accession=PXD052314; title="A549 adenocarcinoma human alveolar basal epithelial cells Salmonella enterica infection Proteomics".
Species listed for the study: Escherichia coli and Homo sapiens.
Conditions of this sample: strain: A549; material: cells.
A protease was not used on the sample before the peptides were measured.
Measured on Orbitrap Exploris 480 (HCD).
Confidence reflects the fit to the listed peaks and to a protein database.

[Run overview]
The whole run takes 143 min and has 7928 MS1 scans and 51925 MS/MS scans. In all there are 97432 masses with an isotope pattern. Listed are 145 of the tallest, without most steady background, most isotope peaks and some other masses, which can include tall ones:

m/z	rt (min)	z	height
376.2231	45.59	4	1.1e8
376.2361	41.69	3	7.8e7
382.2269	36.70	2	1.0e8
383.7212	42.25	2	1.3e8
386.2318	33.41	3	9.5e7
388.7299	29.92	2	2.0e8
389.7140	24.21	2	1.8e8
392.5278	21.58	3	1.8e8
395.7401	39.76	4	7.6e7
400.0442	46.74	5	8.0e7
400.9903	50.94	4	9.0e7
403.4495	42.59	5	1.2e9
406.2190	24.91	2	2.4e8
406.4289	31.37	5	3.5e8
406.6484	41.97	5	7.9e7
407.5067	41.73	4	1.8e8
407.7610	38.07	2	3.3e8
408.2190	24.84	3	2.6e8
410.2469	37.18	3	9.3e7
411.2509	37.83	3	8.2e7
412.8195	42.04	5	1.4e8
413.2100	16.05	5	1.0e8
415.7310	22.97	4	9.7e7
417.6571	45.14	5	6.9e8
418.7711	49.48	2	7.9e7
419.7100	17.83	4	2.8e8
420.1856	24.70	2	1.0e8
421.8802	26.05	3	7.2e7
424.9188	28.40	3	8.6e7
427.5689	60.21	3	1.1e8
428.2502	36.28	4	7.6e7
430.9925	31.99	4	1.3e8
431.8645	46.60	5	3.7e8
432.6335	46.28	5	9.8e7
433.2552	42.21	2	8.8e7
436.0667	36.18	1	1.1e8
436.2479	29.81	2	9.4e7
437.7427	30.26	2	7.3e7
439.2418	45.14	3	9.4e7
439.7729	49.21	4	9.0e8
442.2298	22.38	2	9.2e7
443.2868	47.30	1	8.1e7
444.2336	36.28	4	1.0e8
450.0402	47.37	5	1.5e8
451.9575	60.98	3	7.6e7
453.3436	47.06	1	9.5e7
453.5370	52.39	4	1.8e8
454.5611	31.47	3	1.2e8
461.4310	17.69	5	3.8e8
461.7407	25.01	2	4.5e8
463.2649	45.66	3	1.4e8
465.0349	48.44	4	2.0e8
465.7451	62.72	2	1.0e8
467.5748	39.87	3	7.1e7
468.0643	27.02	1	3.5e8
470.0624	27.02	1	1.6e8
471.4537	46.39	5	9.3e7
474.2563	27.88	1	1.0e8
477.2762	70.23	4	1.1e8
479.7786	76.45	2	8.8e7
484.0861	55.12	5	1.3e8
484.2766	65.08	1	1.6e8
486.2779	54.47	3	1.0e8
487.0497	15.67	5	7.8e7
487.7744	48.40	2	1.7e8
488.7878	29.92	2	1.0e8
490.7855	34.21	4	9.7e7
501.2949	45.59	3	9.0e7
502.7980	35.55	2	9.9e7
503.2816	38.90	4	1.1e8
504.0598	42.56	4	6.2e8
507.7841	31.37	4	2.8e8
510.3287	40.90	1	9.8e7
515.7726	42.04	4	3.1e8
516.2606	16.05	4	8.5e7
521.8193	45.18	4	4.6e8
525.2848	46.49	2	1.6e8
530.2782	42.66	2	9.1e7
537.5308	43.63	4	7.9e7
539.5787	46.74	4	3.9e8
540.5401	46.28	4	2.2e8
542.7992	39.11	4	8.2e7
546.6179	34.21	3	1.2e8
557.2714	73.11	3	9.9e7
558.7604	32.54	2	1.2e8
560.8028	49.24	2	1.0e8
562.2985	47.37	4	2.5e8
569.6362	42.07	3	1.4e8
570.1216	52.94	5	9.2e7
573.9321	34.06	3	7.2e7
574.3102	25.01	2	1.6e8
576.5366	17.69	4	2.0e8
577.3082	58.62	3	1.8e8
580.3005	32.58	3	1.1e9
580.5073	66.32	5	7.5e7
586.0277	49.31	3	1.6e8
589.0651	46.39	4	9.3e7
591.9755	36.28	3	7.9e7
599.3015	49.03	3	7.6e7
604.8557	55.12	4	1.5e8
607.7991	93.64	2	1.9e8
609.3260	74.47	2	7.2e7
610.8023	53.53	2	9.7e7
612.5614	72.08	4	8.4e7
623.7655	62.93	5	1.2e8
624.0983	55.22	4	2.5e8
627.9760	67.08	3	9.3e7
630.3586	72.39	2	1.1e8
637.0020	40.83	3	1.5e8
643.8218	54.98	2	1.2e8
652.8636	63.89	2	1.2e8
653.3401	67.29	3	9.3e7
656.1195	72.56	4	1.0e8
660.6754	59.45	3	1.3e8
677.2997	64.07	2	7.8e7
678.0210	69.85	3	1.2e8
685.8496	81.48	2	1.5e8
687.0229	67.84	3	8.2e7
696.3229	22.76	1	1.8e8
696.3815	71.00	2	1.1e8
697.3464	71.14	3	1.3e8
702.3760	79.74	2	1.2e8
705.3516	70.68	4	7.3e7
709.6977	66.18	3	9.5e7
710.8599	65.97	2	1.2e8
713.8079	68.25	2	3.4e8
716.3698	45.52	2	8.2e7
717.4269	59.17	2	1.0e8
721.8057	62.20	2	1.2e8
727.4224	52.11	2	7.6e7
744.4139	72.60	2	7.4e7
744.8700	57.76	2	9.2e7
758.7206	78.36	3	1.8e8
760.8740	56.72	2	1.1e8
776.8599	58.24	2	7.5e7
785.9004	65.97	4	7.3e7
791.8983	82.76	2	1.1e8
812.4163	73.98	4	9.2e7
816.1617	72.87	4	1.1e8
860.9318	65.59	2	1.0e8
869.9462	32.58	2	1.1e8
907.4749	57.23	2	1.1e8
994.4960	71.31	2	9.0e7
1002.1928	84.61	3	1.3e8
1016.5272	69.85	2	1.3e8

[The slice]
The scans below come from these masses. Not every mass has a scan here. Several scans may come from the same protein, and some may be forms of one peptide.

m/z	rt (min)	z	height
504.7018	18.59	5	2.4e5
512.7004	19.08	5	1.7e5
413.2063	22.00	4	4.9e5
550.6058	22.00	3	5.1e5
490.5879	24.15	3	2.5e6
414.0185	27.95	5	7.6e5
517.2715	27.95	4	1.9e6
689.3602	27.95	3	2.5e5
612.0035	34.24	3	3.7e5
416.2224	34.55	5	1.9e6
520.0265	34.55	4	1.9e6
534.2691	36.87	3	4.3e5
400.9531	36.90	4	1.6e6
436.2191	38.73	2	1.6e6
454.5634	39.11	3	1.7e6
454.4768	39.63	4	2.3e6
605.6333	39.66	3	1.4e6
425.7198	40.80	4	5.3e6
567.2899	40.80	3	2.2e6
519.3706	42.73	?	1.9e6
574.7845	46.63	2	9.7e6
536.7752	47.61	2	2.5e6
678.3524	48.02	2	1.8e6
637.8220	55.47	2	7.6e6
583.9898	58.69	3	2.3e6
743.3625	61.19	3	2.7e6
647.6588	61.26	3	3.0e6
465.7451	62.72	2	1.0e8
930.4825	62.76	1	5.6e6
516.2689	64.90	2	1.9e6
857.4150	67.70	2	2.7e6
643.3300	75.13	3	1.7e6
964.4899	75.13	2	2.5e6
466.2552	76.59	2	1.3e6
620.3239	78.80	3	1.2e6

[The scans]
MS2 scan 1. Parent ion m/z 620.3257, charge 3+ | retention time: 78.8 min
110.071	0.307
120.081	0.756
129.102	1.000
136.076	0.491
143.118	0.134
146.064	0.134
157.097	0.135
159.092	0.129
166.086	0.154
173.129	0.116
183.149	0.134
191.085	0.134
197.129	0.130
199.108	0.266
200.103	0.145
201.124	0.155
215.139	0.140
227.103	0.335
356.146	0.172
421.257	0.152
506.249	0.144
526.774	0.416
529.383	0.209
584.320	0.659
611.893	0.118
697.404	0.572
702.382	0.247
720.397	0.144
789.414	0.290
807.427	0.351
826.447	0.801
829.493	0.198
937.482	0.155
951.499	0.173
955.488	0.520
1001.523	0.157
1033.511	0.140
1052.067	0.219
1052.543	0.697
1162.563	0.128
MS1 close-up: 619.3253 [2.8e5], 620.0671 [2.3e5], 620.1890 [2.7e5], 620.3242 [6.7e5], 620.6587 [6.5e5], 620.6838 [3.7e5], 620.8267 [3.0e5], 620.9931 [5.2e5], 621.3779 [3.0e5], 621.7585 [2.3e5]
Likeliest peptide: KETFLTSPEELYRVF (prob. 99%)
Source protein: Activator of 90 kDa heat shock protein ATPase homolog 1 (AHSA1, O95433)
Annotation: 826.447 -> y6 | 120.081 -> F immonium | 1052.543 -> y8 | 584.320 -> y4 | 697.404 -> y5 | 955.488 -> y7 | 136.076 -> Y immonium | 526.774 -> y8^2 | 807.427 -> b7 | 227.103 -> internal-PE | 789.414 -> b7-H2O | 199.108 -> internal-PE-CO | 702.382 -> b6-H2O | 356.146 -> internal-PEE | 937.482 -> y7-H2O | 166.086 -> y1 | 421.257 -> y3 | 720.397 -> b6 | 215.139 -> internal-LT | 197.129 -> internal-LT-H2O | 1162.563 -> b10

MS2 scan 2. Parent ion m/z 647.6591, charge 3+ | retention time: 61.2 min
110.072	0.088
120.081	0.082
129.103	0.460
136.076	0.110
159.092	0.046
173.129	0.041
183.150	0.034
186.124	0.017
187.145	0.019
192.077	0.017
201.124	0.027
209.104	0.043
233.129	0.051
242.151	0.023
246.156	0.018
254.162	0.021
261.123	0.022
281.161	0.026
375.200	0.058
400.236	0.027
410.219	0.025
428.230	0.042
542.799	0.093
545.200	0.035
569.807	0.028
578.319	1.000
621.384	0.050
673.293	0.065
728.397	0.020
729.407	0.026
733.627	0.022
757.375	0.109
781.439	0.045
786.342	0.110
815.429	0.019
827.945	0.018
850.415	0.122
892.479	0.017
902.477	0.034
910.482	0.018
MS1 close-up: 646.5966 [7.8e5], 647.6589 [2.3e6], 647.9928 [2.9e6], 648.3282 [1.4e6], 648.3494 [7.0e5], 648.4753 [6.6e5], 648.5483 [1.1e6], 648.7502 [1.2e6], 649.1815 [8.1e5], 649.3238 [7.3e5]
Likeliest peptide: [+42.0106]-AKWGEGDPRWIVEERA (prob. 90%)
Source protein: Activator of 90 kDa heat shock protein ATPase homolog 1 (AHSA1, O95433)
Annotation: 578.319 -> y9^2 | 850.415 -> y14^2 | 786.342 -> b7 | 757.375 -> y13^2 | 375.200 -> y3 | 159.092 -> W immonium | 781.439 -> internal-PRWIVE | 428.230 -> b3 | 902.477 -> y7 | 569.807 -> y9-NH3^2 | 400.236 -> a3 | 410.219 -> b3-H2O | 242.151 -> b2 | 254.162 -> internal-PR | 246.156 -> y2

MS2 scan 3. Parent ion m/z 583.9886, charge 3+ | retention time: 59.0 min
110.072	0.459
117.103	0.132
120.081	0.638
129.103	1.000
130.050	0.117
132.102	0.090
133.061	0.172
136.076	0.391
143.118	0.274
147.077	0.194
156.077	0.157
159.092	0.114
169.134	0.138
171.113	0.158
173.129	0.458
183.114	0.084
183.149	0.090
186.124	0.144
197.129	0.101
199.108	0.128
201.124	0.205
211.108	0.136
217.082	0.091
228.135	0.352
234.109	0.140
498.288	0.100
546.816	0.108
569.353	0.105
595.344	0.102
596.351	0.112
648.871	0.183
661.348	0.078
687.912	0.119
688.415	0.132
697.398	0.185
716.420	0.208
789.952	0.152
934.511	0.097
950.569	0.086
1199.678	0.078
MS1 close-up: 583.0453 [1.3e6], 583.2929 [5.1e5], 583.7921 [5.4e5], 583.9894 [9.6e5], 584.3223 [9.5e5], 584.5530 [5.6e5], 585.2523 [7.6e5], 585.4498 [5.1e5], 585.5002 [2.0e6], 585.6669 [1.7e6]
Likeliest peptide: VQEPPPVSTVVHFKVS (prob. 90%)
Source protein: Tensin-3 (TNS3, Q68CZ2)
Annotation: 120.081 -> F immonium | 110.072 -> H immonium | 228.135 -> b2 | 697.398 -> y13^2 | 648.871 -> y12^2 | 211.108 -> b2-NH3 | 1199.678 -> y11

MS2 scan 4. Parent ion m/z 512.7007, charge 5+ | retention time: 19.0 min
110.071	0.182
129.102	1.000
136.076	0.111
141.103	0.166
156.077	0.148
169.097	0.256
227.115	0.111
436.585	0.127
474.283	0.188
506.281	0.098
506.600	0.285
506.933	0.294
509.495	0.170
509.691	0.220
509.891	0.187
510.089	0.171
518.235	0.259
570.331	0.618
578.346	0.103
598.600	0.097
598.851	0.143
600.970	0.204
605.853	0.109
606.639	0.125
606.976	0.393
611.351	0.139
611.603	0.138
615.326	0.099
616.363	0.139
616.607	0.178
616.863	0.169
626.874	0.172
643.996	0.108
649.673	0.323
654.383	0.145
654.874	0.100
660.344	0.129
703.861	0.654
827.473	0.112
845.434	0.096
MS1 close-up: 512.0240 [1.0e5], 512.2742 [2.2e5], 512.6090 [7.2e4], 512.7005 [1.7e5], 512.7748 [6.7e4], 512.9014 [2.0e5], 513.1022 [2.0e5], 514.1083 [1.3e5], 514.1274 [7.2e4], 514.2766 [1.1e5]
Likeliest peptide: PALKTEERKAKPAPSKTQARPVGV (prob. 60%)
Source protein: Activator of 90 kDa heat shock protein ATPase homolog 1 (AHSA1, O95433), if the peptide is right
Annotation: 570.331 -> y11^2 | 169.097 -> b2 | 474.283 -> b13^3 | 626.874 -> b11^2 | 141.103 -> a2 | 654.383 -> y13^2 | 436.585 -> y13^3 | 827.473 -> y8 | 605.853 -> y12^2 | 578.346 -> b16^3

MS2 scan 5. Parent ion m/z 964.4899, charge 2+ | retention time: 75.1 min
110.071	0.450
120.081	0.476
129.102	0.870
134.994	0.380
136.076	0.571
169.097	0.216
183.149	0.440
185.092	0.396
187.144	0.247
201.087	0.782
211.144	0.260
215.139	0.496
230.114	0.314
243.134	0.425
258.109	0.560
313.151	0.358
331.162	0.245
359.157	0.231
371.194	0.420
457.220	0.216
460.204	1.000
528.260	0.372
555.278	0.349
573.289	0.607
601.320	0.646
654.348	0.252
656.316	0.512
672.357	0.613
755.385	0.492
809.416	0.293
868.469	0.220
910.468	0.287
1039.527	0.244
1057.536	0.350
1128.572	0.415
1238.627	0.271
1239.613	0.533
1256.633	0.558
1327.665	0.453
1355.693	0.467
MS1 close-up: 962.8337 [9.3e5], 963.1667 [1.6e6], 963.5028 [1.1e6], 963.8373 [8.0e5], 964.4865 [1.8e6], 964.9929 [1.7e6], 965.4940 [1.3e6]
Likeliest peptide: TTQELVQAFTHAPATLEA (prob. 99%)
Source protein: Activator of 90 kDa heat shock protein ATPase homolog 1 (AHSA1, O95433)
Annotation: 460.204 -> b4 | 201.087 -> y2-H2O | 601.320 -> y6 | 672.357 -> b6 | 573.289 -> b5 | 258.109 -> internal-QE | 1256.633 -> b11 | 1239.613 -> b11-NH3 | 215.139 -> internal-TL | 120.081 -> F immonium | 1355.693 -> y13 | 1327.665 -> b12 | 110.071 -> H immonium | 243.134 -> internal-EL | 371.194 -> internal-QEL | 1128.572 -> y11 | 185.092 -> b2-H2O | 313.151 -> b3-H2O | 1057.536 -> y10 | 555.278 -> b5-H2O | 230.114 -> internal-TQ | 809.416 -> y8 | 910.468 -> y9 | 1238.627 -> b11-H2O | 654.348 -> b6-H2O | 187.144 -> internal-TL-CO | 331.162 -> b3 | 1039.527 -> y10-H2O | 359.157 -> internal-TQE | 457.220 -> internal-AFTH | 169.097 -> internal-AP

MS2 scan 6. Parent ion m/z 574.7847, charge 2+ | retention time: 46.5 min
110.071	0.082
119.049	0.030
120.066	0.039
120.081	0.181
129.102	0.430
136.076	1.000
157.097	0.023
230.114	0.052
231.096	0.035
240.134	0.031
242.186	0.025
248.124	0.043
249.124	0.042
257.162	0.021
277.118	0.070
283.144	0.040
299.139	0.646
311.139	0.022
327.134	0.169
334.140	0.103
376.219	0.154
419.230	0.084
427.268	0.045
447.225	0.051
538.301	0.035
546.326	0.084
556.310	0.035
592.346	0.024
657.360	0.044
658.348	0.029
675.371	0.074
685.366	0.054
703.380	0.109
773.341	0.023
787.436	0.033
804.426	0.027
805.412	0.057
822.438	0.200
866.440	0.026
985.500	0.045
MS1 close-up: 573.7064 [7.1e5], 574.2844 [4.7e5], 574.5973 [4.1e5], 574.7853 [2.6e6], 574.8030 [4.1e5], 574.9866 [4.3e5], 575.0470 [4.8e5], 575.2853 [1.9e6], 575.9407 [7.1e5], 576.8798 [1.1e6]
Likeliest peptide: YYFEGIKQT (prob. 99%)
Source protein: Activator of 90 kDa heat shock protein ATPase homolog 1 (AHSA1, O95433)
Annotation: 136.076 -> Y immonium | 299.139 -> a2 | 822.438 -> y7 | 120.081 -> F immonium | 327.134 -> b2 | 376.219 -> y3 | 334.140 -> internal-FEG | 546.326 -> y5 | 675.371 -> y6 | 277.118 -> internal-FE | 805.412 -> y7-NH3 | 230.114 -> y2-H2O | 447.225 -> internal-FEGI | 985.500 -> y8 | 427.268 -> internal-GIKQ | 657.360 -> y6-H2O | 248.124 -> y2 | 249.124 -> internal-FE-CO | 283.144 -> internal-YF-CO | 120.066 -> y1 | 231.096 -> y2-NH3 | 804.426 -> y7-H2O | 242.186 -> internal-IK | 311.139 -> internal-YF | 257.162 -> internal-KQ

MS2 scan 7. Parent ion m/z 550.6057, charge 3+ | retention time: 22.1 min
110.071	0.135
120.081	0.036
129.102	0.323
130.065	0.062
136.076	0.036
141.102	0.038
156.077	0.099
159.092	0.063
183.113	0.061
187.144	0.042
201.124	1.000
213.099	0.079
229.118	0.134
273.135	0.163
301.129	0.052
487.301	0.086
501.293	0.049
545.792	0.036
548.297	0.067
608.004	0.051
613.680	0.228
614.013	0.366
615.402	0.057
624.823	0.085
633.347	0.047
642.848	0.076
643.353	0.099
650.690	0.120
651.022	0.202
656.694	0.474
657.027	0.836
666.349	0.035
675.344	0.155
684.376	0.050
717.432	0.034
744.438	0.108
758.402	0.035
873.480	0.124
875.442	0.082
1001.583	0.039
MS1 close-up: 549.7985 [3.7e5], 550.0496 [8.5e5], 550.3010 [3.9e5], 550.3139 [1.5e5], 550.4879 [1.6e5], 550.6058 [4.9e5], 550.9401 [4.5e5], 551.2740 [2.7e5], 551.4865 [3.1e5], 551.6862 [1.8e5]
Likeliest peptide: NWTGTSKSGVQYKGH (prob. 90%)
Source protein: Activator of 90 kDa heat shock protein ATPase homolog 1 (AHSA1, O95433)
Annotation: 273.135 -> a2 | 675.344 -> y13^2 | 110.071 -> H immonium | 156.077 -> y1 | 624.823 -> y12^2 | 875.442 -> y8 | 213.099 -> y2 | 159.092 -> W immonium | 301.129 -> b2 | 136.076 -> Y immonium | 545.792 -> y10^2 | 666.349 -> y13-H2O^2
Looks chimeric with: DLEGNRVKGPEKEEKLRQA [z=4] - 229.118 -> b2 | 487.301 -> y4 | 744.438 -> y6 | 873.480 -> y7 | 1001.583 -> y8

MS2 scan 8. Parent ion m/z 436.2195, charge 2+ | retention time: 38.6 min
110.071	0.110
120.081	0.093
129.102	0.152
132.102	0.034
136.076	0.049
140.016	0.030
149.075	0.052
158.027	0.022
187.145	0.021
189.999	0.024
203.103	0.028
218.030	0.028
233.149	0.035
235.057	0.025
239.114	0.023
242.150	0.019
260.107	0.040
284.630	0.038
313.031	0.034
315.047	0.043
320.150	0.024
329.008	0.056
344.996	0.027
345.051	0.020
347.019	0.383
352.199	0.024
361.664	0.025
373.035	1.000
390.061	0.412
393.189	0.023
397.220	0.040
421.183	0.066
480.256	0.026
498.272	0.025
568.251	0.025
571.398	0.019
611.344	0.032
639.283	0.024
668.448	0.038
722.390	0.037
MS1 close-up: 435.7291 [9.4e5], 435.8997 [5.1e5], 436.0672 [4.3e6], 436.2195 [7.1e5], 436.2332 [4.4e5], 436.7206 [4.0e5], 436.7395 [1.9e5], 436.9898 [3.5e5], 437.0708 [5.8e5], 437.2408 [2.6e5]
Likeliest peptide: PEGHFATI (prob. 50%)
Source protein: Activator of 90 kDa heat shock protein ATPase homolog 1 (AHSA1, O95433), if the peptide is right
Annotation: 110.071 -> H immonium | 120.081 -> F immonium | 421.183 -> b4 | 284.630 -> b5^2 | 233.149 -> y2 | 132.102 -> y1 | 361.664 -> b7-H2O^2 | 568.251 -> b5 | 320.150 -> b6^2 | 639.283 -> b6 | 393.189 -> a4

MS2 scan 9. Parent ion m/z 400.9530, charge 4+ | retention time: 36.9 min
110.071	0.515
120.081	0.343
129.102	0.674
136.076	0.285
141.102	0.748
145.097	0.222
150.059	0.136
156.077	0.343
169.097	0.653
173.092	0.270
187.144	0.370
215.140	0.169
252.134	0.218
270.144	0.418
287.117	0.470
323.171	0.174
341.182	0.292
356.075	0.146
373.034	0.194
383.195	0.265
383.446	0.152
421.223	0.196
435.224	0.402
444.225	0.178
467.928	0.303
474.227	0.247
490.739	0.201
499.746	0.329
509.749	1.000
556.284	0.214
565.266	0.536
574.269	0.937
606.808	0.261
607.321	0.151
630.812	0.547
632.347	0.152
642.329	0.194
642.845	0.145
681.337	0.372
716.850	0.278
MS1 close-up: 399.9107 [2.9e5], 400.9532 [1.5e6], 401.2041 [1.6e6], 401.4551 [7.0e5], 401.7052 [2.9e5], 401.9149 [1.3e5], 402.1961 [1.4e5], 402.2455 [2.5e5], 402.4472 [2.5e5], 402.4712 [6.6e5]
Likeliest peptide: APATLEADRGGKFHM (prob. 99%)
Source protein: Activator of 90 kDa heat shock protein ATPase homolog 1 (AHSA1, O95433)
Annotation: 509.749 -> y9^2 | 574.269 -> y10^2 | 141.102 -> a2 | 169.097 -> b2 | 630.812 -> y11^2 | 565.266 -> y10-H2O^2 | 110.071 -> H immonium | 287.117 -> y2 | 270.144 -> internal-PAT | 681.337 -> y12^2 | 187.144 -> internal-TL-CO | 120.081 -> F immonium | 341.182 -> b4 | 716.850 -> y13^2 | 173.092 -> internal-AT | 383.195 -> y14^4 | 474.227 -> y8^2 | 145.097 -> internal-AT-CO | 252.134 -> internal-PAT-H2O | 323.171 -> b4-H2O | 215.140 -> internal-TL | 383.446 -> y14^4 iso1 | 150.059 -> y1

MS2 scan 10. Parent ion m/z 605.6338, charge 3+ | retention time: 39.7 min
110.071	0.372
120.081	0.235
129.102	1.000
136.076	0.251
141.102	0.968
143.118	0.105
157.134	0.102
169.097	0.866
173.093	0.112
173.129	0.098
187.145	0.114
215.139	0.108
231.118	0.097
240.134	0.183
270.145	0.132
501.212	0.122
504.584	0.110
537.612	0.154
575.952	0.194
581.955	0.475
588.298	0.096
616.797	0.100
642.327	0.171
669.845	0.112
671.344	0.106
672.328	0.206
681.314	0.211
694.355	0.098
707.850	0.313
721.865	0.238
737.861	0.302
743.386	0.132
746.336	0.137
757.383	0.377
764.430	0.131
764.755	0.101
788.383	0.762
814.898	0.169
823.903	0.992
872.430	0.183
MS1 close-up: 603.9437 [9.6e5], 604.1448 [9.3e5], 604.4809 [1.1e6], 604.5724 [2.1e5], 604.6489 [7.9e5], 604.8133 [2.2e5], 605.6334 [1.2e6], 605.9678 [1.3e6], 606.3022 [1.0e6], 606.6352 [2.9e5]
Against scan 9, this peptide measures about 214.10 Da heavier. Recurring here: that scan's b2. Shifted by that mass, divided by the ion's charge: scan 9's y2 to 501.212 (y4 here), y9^2 to 616.797 (y11^2 here), y10^2 to 681.314 (y12^2 here), y11^2 to 737.861 (y13^2 here), y12^2 to 788.383 (y14^2 here).
Likeliest peptide: APATLEADRGGKFHMVD (prob. 90%)
Source protein: Activator of 90 kDa heat shock protein ATPase homolog 1 (AHSA1, O95433)
Annotation: 823.903 -> y15^2 | 141.102 -> a2 | 169.097 -> b2 | 788.383 -> y14^2 | 581.955 -> y16^3 | 110.071 -> H immonium | 737.861 -> y13^2 | 120.081 -> F immonium | 681.314 -> y12^2 | 240.134 -> b3 | 872.430 -> y16^2 | 814.898 -> y15-H2O^2 | 270.145 -> internal-PAT | 501.212 -> y4 | 187.145 -> internal-TL-CO | 173.093 -> internal-AT | 215.139 -> internal-TL | 616.797 -> y11^2 | 231.118 -> internal-MV

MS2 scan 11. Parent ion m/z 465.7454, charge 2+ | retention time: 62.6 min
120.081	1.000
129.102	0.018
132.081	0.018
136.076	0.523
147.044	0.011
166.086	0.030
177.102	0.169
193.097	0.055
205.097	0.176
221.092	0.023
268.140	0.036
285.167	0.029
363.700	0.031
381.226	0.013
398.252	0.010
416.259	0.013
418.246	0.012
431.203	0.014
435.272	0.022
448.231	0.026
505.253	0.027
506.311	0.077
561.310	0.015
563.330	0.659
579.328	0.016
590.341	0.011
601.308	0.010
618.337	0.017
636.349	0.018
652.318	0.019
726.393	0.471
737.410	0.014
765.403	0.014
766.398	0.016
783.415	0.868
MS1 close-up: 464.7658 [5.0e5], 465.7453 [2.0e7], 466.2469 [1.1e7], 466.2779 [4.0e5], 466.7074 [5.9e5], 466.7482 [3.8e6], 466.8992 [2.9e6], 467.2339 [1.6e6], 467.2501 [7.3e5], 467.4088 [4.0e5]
Likeliest peptide: FGYGARLF (prob. 99%)
Source protein: Activator of 90 kDa heat shock protein ATPase homolog 1 (AHSA1, O95433)
Annotation: 120.081 -> F immonium | 783.415 -> y7 | 563.330 -> y5 | 136.076 -> Y immonium | 726.393 -> y6 | 205.097 -> b2 | 177.102 -> a2 | 506.311 -> y4 | 193.097 -> internal-GY-CO | 363.700 -> y6^2 | 166.086 -> y1 | 285.167 -> internal-GAR | 448.231 -> internal-YGAR | 221.092 -> internal-GY | 435.272 -> y3 | 652.318 -> b6 | 765.403 -> b7 | 737.410 -> a7 | 418.246 -> y3-NH3 | 398.252 -> internal-GARL

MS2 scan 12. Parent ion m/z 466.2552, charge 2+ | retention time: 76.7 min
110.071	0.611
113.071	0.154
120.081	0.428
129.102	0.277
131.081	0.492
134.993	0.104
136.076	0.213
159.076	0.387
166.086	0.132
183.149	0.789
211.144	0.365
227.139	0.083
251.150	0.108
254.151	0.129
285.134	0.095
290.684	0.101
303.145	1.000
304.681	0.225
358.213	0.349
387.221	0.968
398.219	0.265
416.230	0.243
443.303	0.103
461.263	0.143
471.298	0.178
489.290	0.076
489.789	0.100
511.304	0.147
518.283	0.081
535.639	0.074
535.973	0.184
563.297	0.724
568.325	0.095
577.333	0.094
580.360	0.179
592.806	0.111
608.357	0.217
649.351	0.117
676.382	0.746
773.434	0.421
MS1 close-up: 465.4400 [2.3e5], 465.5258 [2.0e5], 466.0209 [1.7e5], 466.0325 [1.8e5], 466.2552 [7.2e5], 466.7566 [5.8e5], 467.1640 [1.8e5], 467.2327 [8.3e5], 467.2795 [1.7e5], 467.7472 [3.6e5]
Likeliest peptide: ASPLFLHF (prob. 99%)
Source protein: Tensin-3 (TNS3, Q68CZ2)
Annotation: 303.145 -> y2 | 387.221 -> y6^2 | 183.149 -> internal-PL-CO | 676.382 -> y5 | 563.297 -> y4 | 110.071 -> H immonium | 131.081 -> a2 | 120.081 -> F immonium | 773.434 -> y6 | 159.076 -> b2 | 211.144 -> internal-PL | 358.213 -> internal-PLF | 398.219 -> y3-H2O | 416.230 -> y3 | 608.357 -> internal-PLFLH | 471.298 -> internal-PLFL | 511.304 -> internal-LFLH | 166.086 -> y1 | 251.150 -> internal-LH | 285.134 -> y2-H2O

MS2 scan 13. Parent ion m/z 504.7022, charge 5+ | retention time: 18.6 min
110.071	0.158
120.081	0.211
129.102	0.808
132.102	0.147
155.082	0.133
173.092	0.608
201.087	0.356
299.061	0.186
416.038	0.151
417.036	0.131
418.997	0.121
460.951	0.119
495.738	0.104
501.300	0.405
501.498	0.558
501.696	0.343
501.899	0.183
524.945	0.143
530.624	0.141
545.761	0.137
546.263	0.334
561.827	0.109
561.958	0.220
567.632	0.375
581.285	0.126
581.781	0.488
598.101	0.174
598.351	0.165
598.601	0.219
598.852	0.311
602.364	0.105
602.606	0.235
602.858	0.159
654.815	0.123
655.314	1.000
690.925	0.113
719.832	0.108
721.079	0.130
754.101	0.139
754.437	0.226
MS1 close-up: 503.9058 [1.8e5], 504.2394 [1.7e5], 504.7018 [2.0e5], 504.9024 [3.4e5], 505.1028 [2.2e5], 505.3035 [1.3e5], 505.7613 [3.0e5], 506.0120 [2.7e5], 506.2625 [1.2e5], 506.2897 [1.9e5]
Likeliest peptide: KTEERKAKPAPSKTQARPVGVKI (prob. 60%)
Source protein: Activator of 90 kDa heat shock protein ATPase homolog 1 (AHSA1, O95433), if the peptide is right
Annotation: 501.498 -> p-NH3^5 iso1 | 501.300 -> p-NH3^5 | 501.696 -> p-NH3^5 iso2 | 754.437 -> b21^3 iso1 | 501.899 -> p-NH3^5 iso3 | 132.102 -> y1 | 754.101 -> b21^3 | 721.079 -> b20^3 | 460.951 -> y13^3 | 690.925 -> y13^2

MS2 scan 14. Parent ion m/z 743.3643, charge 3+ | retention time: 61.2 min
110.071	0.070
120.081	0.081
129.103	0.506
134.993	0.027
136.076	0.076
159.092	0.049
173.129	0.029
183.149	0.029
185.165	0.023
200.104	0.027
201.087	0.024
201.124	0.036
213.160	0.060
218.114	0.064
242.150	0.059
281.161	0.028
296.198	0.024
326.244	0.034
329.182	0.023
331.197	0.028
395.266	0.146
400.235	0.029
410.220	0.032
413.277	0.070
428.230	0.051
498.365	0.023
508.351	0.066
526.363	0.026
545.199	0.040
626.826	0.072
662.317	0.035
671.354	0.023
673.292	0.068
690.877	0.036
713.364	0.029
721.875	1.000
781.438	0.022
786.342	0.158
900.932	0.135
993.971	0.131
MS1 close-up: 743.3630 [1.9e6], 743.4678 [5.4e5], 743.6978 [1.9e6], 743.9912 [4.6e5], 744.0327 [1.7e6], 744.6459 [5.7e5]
Against scan 2, the neutral mass is about 287.12 Da heavier. Shared peaks include that scan's b2, b3 and b7. Shifted by that mass, divided by the ion's charge: that scan's y3 to 662.317 (y6 here), y9^2 to 721.875 (y12^2 here), y13^2 to 900.932 (y16^2 here), y14^2 to 993.971 (y17^2 here).
Likeliest peptide: [+42.0106]-AKWGEGDPRWIVEERADAT (prob. 60%)
Source protein: Activator of 90 kDa heat shock protein ATPase homolog 1 (AHSA1, O95433), if the peptide is right
Annotation: 721.875 -> y12^2 | 786.342 -> b7 | 900.932 -> y16^2 | 993.971 -> y17^2 | 213.160 -> internal-IV | 242.150 -> b2 | 428.230 -> b3 | 159.092 -> W immonium | 662.317 -> y6 | 410.220 -> b3-H2O | 400.235 -> a3 | 713.364 -> y12-NH3^2 | 185.165 -> internal-IV-CO | 781.438 -> internal-PRWIVE

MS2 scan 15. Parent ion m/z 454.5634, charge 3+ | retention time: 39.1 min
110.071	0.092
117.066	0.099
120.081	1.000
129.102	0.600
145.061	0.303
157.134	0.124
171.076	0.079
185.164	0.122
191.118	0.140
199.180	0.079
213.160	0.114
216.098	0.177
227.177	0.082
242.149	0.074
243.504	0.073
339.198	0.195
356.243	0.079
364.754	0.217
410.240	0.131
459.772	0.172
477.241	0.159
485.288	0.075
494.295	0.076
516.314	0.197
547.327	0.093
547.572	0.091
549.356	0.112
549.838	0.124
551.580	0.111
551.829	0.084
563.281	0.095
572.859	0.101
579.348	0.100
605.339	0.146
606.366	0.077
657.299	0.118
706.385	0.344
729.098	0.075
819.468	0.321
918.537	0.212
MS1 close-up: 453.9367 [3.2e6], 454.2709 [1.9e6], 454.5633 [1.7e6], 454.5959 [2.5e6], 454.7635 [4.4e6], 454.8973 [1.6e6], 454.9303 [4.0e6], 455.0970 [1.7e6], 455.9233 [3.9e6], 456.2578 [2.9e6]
Likeliest peptide: RFKSWPEGHFA (prob. 60%)
Source protein: Activator of 90 kDa heat shock protein ATPase homolog 1 (AHSA1, O95433), if the peptide is right
Annotation: 120.081 -> F immonium | 657.299 -> y6 | 563.281 -> b9^2 | 110.071 -> H immonium

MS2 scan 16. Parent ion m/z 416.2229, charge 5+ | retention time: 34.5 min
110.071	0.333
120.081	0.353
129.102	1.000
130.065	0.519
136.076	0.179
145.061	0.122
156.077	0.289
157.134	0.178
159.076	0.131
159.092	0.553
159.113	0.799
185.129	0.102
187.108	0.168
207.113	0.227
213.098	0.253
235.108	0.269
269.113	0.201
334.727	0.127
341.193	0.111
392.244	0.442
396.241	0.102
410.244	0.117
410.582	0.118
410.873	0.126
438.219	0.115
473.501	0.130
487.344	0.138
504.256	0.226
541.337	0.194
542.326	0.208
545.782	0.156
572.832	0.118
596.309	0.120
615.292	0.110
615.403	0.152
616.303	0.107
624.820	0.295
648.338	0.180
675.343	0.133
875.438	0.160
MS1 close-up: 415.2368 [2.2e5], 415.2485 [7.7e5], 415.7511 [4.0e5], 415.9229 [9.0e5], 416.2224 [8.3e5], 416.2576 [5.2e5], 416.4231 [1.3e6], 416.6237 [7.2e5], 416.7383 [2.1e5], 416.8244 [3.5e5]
Compared with scan 7, this peptide measures about 427.28 Da heavier. Shared peaks include that scan's y1, y2, y8, y10^2, y12^2 and y13^2.
Likeliest peptide: SVKLNWTGTSKSGVQYKGH (prob. 99%)
Source protein: Activator of 90 kDa heat shock protein ATPase homolog 1 (AHSA1, O95433)
Annotation: 159.113 -> a2 | 159.092 -> W immonium | 110.071 -> H immonium | 624.820 -> y12^2 | 156.077 -> y1 | 213.098 -> y2 | 504.256 -> y4 | 542.326 -> b5 | 136.076 -> Y immonium | 187.108 -> b2 | 875.438 -> y8 | 545.782 -> y10^2 | 675.343 -> y13^2 | 159.076 -> internal-TG | 145.061 -> internal-SG | 596.309 -> y11^2 | 438.219 -> y8^2 | 341.193 -> y3 | 615.292 -> y5-NH3 | 616.303 -> y12-NH3^2

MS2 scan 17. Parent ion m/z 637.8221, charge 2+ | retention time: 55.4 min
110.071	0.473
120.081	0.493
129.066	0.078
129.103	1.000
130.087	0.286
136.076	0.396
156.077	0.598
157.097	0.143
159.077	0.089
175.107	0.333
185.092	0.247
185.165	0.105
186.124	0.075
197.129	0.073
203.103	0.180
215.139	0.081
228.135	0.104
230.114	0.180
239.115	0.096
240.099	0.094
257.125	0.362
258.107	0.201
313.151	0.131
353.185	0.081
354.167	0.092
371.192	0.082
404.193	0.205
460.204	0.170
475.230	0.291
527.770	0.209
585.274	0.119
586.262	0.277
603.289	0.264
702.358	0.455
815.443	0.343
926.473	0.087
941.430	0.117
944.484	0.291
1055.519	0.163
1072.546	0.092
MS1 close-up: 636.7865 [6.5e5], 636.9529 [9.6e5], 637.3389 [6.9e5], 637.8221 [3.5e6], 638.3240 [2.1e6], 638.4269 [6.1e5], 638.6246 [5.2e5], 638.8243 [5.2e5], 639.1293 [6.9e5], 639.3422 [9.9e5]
Relative to scan 5, this peptide measures about 653.34 Da lighter. The peaks in common include that scan's b4. Moved by the same mass: that scan's y8 to 156.077 (y1 here), y9 to 257.125 (y2 here), y10 to 404.193 (y3 here), y11 to 475.230 (y4 here), y13 to 702.358 (y6 here).
Likeliest peptide: TTQELVQAFTH (prob. 99%)
Source protein: Activator of 90 kDa heat shock protein ATPase homolog 1 (AHSA1, O95433)
Annotation: 156.077 -> y1 | 120.081 -> F immonium | 110.071 -> H immonium | 702.358 -> y6 | 257.125 -> y2 | 815.443 -> y7 | 175.107 -> a2 | 475.230 -> y4 | 944.484 -> y8 | 586.262 -> y5-NH3 | 603.289 -> y5 | 185.092 -> b2-H2O | 527.770 -> y9-H2O^2 | 404.193 -> y3 | 258.107 -> internal-QE | 203.103 -> b2 | 230.114 -> internal-TQ | 460.204 -> b4 | 1055.519 -> y9-NH3 | 313.151 -> b3-H2O | 585.274 -> y5-H2O | 228.135 -> internal-VQ | 239.115 -> y2-H2O | 240.099 -> internal-QE-H2O | 1072.546 -> y9 | 926.473 -> y8-H2O | 371.192 -> internal-QEL | 353.185 -> internal-QEL-H2O

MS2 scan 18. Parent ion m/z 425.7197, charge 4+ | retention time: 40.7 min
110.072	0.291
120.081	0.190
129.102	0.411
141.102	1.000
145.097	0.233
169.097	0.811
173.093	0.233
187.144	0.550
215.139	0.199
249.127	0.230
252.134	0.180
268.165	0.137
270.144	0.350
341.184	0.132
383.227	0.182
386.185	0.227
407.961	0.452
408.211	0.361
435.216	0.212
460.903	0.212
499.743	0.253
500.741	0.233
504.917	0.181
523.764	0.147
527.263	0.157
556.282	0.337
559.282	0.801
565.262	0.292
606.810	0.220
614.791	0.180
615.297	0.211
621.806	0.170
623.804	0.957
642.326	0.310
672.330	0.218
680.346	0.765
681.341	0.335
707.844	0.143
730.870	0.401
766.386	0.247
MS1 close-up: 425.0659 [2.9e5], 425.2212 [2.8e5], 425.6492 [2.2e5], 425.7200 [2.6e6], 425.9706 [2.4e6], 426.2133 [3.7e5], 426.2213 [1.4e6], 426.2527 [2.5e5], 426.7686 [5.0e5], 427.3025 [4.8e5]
Compared with scan 9, the neutral mass is about 99.07 Da heavier. Shared peaks include that scan's b2 and b4. Moved by the same mass, divided by the ion's charge: scan 9's y1 to 249.127 (y2 here), y2 to 386.185 (y3 here), y8^2 to 523.764 (y9^2 here), y9^2 to 559.282 (y10^2 here), y10^2 to 623.804 (y11^2 here).
Likeliest peptide: APATLEADRGGKFHMV (prob. 99%)
Source protein: Activator of 90 kDa heat shock protein ATPase homolog 1 (AHSA1, O95433)
Annotation: 141.102 -> a2 | 623.804 -> y11^2 | 169.097 -> b2 | 559.282 -> y10^2 | 680.346 -> y12^2 | 187.144 -> internal-TL-CO | 407.961 -> y15^4 | 730.870 -> y13^2 | 408.211 -> y15^4 iso1 | 270.144 -> internal-PAT | 110.072 -> H immonium | 766.386 -> y14^2 | 145.097 -> internal-AT-CO | 173.093 -> internal-AT | 249.127 -> y2 | 386.185 -> y3 | 215.139 -> internal-TL | 120.081 -> F immonium | 383.227 -> internal-PATL | 252.134 -> internal-PAT-H2O | 523.764 -> y9^2 | 341.184 -> b4

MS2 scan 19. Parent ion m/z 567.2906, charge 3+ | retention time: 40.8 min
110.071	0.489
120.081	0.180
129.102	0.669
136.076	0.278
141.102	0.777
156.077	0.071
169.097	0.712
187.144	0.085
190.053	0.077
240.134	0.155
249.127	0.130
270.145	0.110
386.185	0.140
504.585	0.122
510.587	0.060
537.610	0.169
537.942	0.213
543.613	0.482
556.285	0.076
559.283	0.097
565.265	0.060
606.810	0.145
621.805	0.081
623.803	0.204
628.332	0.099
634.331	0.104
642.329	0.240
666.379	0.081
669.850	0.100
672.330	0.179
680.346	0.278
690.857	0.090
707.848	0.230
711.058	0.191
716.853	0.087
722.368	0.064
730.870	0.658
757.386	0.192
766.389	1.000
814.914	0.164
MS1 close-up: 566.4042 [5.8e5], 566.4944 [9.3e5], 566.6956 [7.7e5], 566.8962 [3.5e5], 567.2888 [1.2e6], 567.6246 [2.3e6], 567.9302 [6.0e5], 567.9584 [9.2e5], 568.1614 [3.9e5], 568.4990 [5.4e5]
The same neutral mass as scan 18, in a different charge state and at about the same time. Recurring here: scan 18's b2, y2, y3, y10^2, y11^2, y12^2, y13^2 and y14^2.
Likeliest peptide: APATLEADRGGKFHMV (prob. 99%)
Source protein: Activator of 90 kDa heat shock protein ATPase homolog 1 (AHSA1, O95433)
Annotation: 766.389 -> y14^2 | 141.102 -> a2 | 169.097 -> b2 | 730.870 -> y13^2 | 110.071 -> H immonium | 543.613 -> y15^3 | 680.346 -> y12^2 | 623.803 -> y11^2 | 757.386 -> y14-H2O^2 | 120.081 -> F immonium | 814.914 -> y15^2 | 240.134 -> b3 | 386.185 -> y3 | 249.127 -> y2 | 270.145 -> internal-PAT | 559.283 -> y10^2

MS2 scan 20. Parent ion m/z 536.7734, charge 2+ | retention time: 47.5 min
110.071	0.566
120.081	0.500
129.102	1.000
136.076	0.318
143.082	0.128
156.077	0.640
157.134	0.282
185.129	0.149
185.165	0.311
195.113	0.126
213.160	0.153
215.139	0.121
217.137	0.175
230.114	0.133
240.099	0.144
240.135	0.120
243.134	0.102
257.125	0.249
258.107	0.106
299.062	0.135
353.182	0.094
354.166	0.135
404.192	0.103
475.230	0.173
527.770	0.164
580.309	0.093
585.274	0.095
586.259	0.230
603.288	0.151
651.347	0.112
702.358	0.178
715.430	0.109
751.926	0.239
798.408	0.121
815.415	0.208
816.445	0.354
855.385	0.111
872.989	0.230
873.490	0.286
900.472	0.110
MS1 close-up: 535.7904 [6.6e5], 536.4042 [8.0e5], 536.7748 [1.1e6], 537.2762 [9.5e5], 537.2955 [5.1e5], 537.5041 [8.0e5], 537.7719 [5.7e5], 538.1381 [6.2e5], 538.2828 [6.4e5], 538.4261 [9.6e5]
Compared with scan 17, the neutral mass is about 202.10 Da lighter. Recurring here: that scan's y1, y2, y3, y4, y5 and y6. Shifted by that mass: that scan's b4 to 258.107 (b2 here).
Likeliest peptide: QELVQAFTH (prob. 99%)
Source protein: Activator of 90 kDa heat shock protein ATPase homolog 1 (AHSA1, O95433)
Annotation: 156.077 -> y1 | 110.071 -> H immonium | 120.081 -> F immonium | 185.165 -> internal-LV-CO | 257.125 -> y2 | 586.259 -> y5-NH3 | 702.358 -> y6 | 475.230 -> y4 | 527.770 -> p-H2O^2 | 213.160 -> internal-LV | 603.288 -> y5 | 240.099 -> b2-H2O | 354.166 -> b3-NH3 | 230.114 -> a2 | 798.408 -> b7-H2O | 215.139 -> internal-EL-CO | 651.347 -> b6-H2O | 258.107 -> b2 | 404.192 -> y3 | 243.134 -> internal-EL | 585.274 -> y5-H2O | 353.182 -> b3-H2O | 580.309 -> b5-H2O

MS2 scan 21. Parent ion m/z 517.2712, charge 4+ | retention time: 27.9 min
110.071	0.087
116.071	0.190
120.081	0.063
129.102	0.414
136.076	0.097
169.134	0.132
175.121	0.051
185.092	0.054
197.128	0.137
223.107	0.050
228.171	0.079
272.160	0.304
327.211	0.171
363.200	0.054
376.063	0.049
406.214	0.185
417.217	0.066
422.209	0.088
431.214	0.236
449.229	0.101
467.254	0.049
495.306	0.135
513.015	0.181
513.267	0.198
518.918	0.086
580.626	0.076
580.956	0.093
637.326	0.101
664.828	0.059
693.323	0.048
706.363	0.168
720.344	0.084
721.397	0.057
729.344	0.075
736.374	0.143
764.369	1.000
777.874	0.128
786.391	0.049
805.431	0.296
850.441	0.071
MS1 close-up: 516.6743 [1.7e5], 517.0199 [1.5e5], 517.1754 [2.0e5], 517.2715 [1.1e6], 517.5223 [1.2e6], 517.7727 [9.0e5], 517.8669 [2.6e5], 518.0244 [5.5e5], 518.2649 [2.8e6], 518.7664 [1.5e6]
Likeliest peptide: RGIPAPEEERTRQGWQR (prob. 90%)
Source protein: Activator of 90 kDa heat shock protein ATPase homolog 1 (AHSA1, O95433)
Annotation: 513.267 -> p-NH3^4 iso1 | 406.214 -> y9^3 | 513.015 -> p-NH3^4 | 327.211 -> b3 | 495.306 -> b5 | 777.874 -> y12-NH3^2 | 637.326 -> y16^3 | 449.229 -> y10^3 | 580.956 -> y14^3 iso1 | 580.626 -> y14^3 | 729.344 -> y11-NH3^2 | 850.441 -> b8 | 417.217 -> b8-NH3^2 | 664.828 -> y10-NH3^2 | 721.397 -> b7 | 363.200 -> y8^3 | 175.121 -> y1 | 786.391 -> y12^2

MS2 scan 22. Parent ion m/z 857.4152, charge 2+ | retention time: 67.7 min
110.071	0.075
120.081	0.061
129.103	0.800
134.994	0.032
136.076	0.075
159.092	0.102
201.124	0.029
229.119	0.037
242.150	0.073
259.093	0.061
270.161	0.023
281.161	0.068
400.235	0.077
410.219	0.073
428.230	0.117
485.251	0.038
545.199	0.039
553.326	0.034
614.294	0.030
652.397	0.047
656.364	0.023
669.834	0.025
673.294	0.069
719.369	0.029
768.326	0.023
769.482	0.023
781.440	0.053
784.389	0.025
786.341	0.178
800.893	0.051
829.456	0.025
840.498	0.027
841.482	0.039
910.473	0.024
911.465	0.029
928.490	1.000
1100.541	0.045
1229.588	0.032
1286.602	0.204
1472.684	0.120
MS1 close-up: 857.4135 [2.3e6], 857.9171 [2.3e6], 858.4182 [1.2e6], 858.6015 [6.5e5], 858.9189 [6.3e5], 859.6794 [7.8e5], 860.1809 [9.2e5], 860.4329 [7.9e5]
Relative to scan 2, the neutral mass is about 227.14 Da lighter. Shared peaks include scan 2's b2, b3 and b7.
Likeliest peptide: [+42.0106]-AKWGEGDPRWIVEE (prob. 99%)
Source protein: Activator of 90 kDa heat shock protein ATPase homolog 1 (AHSA1, O95433)
Annotation: 928.490 -> y7 | 1286.602 -> y11 | 786.341 -> b7 | 1472.684 -> y12 | 428.230 -> b3 | 159.092 -> W immonium | 400.235 -> a3 | 410.219 -> b3-H2O | 242.150 -> b2 | 259.093 -> y2-H2O | 781.440 -> internal-PRWIVE | 800.893 -> y13^2 | 652.397 -> internal-PRWIV | 1100.541 -> y9 | 485.251 -> b4 | 229.119 -> internal-VE | 553.326 -> internal-PRWI | 1229.588 -> y10 | 614.294 -> b5 | 911.465 -> y7-NH3 | 719.369 -> b12^2 | 201.124 -> internal-VE-CO | 669.834 -> b11^2 | 910.473 -> y7-H2O | 768.326 -> b7-H2O

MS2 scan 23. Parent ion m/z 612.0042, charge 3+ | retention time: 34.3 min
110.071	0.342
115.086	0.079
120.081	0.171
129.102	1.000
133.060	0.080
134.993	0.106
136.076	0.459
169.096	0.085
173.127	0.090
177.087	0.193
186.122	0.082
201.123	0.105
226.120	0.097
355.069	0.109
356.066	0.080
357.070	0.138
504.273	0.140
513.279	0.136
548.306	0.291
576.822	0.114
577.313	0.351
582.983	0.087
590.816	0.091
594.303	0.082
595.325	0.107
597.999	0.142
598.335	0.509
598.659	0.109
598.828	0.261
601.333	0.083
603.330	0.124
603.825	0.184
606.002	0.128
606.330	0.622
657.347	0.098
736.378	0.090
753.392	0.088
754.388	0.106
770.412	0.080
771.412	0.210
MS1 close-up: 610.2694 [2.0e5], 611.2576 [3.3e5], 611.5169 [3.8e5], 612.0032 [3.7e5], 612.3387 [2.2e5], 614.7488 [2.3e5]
Likeliest peptide: not identified

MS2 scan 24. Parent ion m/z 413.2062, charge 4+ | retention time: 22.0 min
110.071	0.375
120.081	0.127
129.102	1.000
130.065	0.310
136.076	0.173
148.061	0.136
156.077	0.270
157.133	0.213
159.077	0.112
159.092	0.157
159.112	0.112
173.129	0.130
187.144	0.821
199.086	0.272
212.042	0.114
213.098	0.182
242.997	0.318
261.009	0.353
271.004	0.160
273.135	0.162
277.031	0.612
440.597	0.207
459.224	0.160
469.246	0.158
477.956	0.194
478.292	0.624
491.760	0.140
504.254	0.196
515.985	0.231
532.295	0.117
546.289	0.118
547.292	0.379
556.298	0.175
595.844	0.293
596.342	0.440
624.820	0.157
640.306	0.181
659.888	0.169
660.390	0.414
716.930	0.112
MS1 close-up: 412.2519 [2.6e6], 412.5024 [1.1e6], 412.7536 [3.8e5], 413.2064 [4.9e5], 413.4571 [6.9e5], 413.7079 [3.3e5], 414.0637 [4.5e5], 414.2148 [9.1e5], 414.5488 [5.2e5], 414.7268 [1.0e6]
Same neutral mass as scan 7, in a different charge state and at about the same time. Recurring here: scan 7's y1, y2 and y12^2.
Likeliest peptide: NWTGTSKSGVQYKGH (prob. 90%)
Source protein: Activator of 90 kDa heat shock protein ATPase homolog 1 (AHSA1, O95433)
Annotation: 110.071 -> H immonium | 156.077 -> y1 | 504.254 -> y4 | 213.098 -> y2 | 136.076 -> Y immonium | 273.135 -> a2 | 159.092 -> W immonium | 624.820 -> y12^2

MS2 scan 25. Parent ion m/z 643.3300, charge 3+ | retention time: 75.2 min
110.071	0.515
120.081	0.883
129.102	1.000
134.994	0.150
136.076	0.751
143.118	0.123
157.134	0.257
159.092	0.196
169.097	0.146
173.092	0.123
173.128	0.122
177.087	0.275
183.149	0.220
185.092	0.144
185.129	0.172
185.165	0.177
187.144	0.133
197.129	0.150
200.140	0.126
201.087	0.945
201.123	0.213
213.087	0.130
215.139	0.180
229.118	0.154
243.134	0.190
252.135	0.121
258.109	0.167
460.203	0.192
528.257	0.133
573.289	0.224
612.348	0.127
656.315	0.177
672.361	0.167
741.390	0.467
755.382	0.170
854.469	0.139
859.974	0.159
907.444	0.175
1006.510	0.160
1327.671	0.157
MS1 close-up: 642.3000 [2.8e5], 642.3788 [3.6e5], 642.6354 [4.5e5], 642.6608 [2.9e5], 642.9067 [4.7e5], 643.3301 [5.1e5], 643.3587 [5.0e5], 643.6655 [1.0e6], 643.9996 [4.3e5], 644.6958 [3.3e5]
Same neutral mass as scan 5, at another charge and at about the same time. The peaks in common include that scan's b4, b5, b6 and b12.
Likeliest peptide: TTQELVQAFTHAPATLEA (prob. 60%)
Source protein: Activator of 90 kDa heat shock protein ATPase homolog 1 (AHSA1, O95433), if the peptide is right
Annotation: 201.087 -> y2-H2O | 120.081 -> F immonium | 110.071 -> H immonium | 573.289 -> b5 | 460.203 -> b4 | 672.361 -> b6 | 1327.671 -> b12 | 185.092 -> b2-H2O

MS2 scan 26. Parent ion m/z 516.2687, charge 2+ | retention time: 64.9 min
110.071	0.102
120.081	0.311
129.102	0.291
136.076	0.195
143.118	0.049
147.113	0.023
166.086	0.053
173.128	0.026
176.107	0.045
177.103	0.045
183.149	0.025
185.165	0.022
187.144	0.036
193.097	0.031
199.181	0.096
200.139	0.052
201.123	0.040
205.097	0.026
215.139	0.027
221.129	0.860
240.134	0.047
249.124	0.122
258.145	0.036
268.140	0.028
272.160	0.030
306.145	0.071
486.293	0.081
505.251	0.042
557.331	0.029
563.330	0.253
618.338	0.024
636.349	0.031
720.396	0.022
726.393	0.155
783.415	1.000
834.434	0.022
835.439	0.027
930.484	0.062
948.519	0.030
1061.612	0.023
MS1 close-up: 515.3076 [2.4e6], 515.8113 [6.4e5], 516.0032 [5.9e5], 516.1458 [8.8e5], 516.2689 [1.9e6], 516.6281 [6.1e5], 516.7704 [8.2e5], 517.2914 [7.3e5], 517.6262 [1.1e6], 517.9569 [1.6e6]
Compared with scan 11, the neutral mass is about 101.05 Da heavier. Recurring here: that scan's y1, y5, y6 and y7. Shifted by that mass: scan 11's b2 to 306.145 (b3 here).
Likeliest peptide: TFGYGARLF (prob. 95%)
Source protein: Activator of 90 kDa heat shock protein ATPase homolog 1 (AHSA1, O95433)
Annotation: 783.415 -> y7 | 221.129 -> a2 | 120.081 -> F immonium | 563.330 -> y5 | 136.076 -> Y immonium | 726.393 -> y6 | 249.124 -> b2 | 306.145 -> b3 | 930.484 -> y8 | 166.086 -> y1 | 177.103 -> internal-FG-CO | 205.097 -> internal-FG

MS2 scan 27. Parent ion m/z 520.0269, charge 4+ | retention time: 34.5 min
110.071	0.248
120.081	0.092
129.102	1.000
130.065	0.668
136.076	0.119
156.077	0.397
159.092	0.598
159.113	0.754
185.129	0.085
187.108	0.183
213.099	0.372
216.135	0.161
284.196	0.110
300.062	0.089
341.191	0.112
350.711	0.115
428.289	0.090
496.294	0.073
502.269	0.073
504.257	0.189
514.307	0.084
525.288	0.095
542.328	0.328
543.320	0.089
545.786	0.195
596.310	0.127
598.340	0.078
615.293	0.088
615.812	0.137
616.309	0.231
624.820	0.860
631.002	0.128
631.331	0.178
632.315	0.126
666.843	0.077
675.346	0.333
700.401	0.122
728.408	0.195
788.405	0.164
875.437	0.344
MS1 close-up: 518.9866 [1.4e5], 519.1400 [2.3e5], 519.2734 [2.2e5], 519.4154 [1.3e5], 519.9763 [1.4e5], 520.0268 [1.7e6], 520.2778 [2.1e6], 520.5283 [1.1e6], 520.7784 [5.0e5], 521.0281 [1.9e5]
The same neutral mass as scan 16, in a different charge state and at about the same time. Shared peaks include that scan's y2, y3, y4, y8, y10^2, y11^2, y12^2 and y13^2.
Likeliest peptide: SVKLNWTGTSKSGVQYKGH (prob. 99%)
Source protein: Activator of 90 kDa heat shock protein ATPase homolog 1 (AHSA1, O95433)
Annotation: 624.820 -> y12^2 | 159.113 -> a2 | 159.092 -> W immonium | 156.077 -> y1 | 213.099 -> y2 | 875.437 -> y8 | 675.346 -> y13^2 | 542.328 -> b5 | 110.071 -> H immonium | 616.309 -> y12-NH3^2 | 545.786 -> y10^2 | 728.408 -> b6 | 504.257 -> y4 | 187.108 -> b2 | 631.331 -> y17^3 iso1 | 788.405 -> y7 | 216.135 -> internal-SK | 615.812 -> y12-H2O^2 | 631.002 -> y17^3 | 596.310 -> y11^2 | 632.315 -> y5 | 136.076 -> Y immonium | 341.191 -> y3 | 525.288 -> b15^3 | 428.289 -> b4 | 615.293 -> y5-NH3 | 502.269 -> y9^2

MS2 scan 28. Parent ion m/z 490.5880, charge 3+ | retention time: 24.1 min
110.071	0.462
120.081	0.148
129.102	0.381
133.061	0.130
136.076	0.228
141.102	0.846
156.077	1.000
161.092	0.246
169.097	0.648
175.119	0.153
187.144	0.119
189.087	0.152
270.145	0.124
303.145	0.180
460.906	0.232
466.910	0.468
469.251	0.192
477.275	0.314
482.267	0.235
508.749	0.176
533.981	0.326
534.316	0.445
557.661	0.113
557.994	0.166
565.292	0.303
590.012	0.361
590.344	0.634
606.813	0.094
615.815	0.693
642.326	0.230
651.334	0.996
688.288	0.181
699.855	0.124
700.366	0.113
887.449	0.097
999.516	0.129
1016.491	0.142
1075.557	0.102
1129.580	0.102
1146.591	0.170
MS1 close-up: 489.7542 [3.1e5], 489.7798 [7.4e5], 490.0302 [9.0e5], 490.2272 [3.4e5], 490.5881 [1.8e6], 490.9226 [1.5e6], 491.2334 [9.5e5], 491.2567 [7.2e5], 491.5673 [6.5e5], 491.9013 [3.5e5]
Against scan 9, this peptide measures about 131.04 Da lighter. The peaks in common include that scan's b2. Moved by the same mass, divided by the ion's charge: that scan's y2 to 156.077 (y1 here), y10^2 to 508.749 (y9^2 here), y11^2 to 565.292 (y10^2 here), y12^2 to 615.815 (y11^2 here), y13^2 to 651.334 (y12^2 here).
Likeliest peptide: APATLEADRGGKFH (prob. 99%)
Source protein: Activator of 90 kDa heat shock protein ATPase homolog 1 (AHSA1, O95433)
Annotation: 156.077 -> y1 | 651.334 -> y12^2 | 141.102 -> a2 | 615.815 -> y11^2 | 169.097 -> b2 | 466.910 -> y13^3 | 110.071 -> H immonium | 565.292 -> y10^2 | 642.326 -> y12-H2O^2 | 303.145 -> y2 | 508.749 -> y9^2 | 120.081 -> F immonium | 1016.491 -> y9 | 699.855 -> y13^2 | 270.145 -> internal-PAT | 1129.580 -> y10 | 887.449 -> y8 | 606.813 -> y11-H2O^2

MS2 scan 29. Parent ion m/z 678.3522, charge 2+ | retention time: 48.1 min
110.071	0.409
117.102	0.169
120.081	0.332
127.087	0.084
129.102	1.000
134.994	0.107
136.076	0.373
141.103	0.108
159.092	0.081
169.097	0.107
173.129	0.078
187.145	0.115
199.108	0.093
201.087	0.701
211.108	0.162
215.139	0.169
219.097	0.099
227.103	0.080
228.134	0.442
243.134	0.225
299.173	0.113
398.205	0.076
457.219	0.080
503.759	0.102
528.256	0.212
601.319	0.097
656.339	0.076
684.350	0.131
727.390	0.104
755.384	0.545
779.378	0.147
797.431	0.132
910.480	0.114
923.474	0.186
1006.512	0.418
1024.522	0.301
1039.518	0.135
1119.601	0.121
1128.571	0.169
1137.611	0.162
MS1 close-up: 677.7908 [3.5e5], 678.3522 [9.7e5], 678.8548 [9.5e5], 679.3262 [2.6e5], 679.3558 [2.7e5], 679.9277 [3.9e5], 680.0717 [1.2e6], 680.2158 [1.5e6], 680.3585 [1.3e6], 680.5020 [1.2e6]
Compared with scan 5, the neutral mass is about 572.28 Da lighter. The peaks in common include scan 5's y6 and y11. Shifted by that mass: scan 5's b11 to 684.350 (b6 here), b12 to 755.384 (b7 here).
Likeliest peptide: VQAFTHAPATLEA (prob. 99%)
Source protein: Activator of 90 kDa heat shock protein ATPase homolog 1 (AHSA1, O95433)
Annotation: 201.087 -> y2-H2O | 755.384 -> b7 | 228.134 -> b2 | 1006.512 -> b10-H2O | 110.071 -> H immonium | 120.081 -> F immonium | 1024.522 -> b10 | 243.134 -> internal-LE | 923.474 -> b9 | 215.139 -> internal-TL | 1128.571 -> y11 | 1137.611 -> b11 | 211.108 -> b2-NH3 | 1039.518 -> y10-H2O | 684.350 -> b6 | 1119.601 -> b11-H2O | 187.145 -> internal-TL-CO | 299.173 -> b3 | 141.103 -> internal-AP-CO | 169.097 -> internal-AP | 727.390 -> a7 | 503.759 -> b10-H2O^2 | 219.097 -> y2 | 601.319 -> y6 | 457.219 -> internal-AFTH

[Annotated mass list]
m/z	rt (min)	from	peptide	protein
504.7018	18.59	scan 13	KTEERKAKPAPSKTQARPVGVKI (uncertain)	AHSA1, if the peptide is right
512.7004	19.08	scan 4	PALKTEERKAKPAPSKTQARPVGV (uncertain)	AHSA1, if the peptide is right
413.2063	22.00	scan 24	NWTGTSKSGVQYKGH	AHSA1
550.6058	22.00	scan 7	NWTGTSKSGVQYKGH	AHSA1
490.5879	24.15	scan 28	APATLEADRGGKFH	AHSA1
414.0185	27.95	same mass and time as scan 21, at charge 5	RGIPAPEEERTRQGWQR	AHSA1
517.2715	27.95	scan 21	RGIPAPEEERTRQGWQR	AHSA1
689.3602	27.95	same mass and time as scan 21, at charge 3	RGIPAPEEERTRQGWQR	AHSA1
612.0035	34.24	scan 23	not assigned	-
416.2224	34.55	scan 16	SVKLNWTGTSKSGVQYKGH	AHSA1
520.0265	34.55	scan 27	SVKLNWTGTSKSGVQYKGH	AHSA1
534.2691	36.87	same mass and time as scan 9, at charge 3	APATLEADRGGKFHM	AHSA1
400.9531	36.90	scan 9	APATLEADRGGKFHM	AHSA1
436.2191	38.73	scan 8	PEGHFATI (uncertain)	AHSA1, if the peptide is right
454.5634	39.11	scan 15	RFKSWPEGHFA (uncertain)	AHSA1, if the peptide is right
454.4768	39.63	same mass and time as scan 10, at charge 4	APATLEADRGGKFHMVD	AHSA1
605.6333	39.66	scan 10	APATLEADRGGKFHMVD	AHSA1
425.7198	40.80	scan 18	APATLEADRGGKFHMV	AHSA1
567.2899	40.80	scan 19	APATLEADRGGKFHMV	AHSA1
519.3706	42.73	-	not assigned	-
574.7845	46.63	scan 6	YYFEGIKQT	AHSA1
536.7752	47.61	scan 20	QELVQAFTH	AHSA1
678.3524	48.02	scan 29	VQAFTHAPATLEA	AHSA1
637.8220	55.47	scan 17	TTQELVQAFTH	AHSA1
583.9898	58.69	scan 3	VQEPPPVSTVVHFKVS	TNS3
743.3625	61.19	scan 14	[+42.0106]-AKWGEGDPRWIVEERADAT (uncertain)	AHSA1, if the peptide is right
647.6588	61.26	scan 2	[+42.0106]-AKWGEGDPRWIVEERA	AHSA1
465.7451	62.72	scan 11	FGYGARLF	AHSA1
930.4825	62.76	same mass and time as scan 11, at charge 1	FGYGARLF	AHSA1
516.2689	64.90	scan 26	TFGYGARLF	AHSA1
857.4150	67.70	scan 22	[+42.0106]-AKWGEGDPRWIVEE	AHSA1
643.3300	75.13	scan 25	TTQELVQAFTHAPATLEA (uncertain)	AHSA1, if the peptide is right
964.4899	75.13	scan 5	TTQELVQAFTHAPATLEA	AHSA1
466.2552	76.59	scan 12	ASPLFLHF	TNS3
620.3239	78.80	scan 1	KETFLTSPEELYRVF	AHSA1

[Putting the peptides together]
- Scans 1, 2, 5, 6, 7, 9, 10, 11, 16, 17, 18, 19, 20, 21, 22, 24, 26, 27, 28 and 29: 17 peptides of Activator of 90 kDa heat shock protein ATPase homolog 1 (AHSA1, O95433). These scans cover residues 2-17, 84-102, 212-254 and 305-338 of its 338 residues. Scans 4, 8, 13, 14, 15 and 25 may belong here too.
- Scans 3 and 12: 2 peptides of Tensin-3 (TNS3, Q68CZ2). These scans cover residues 175-182 and 1339-1354 of its 1445 residues.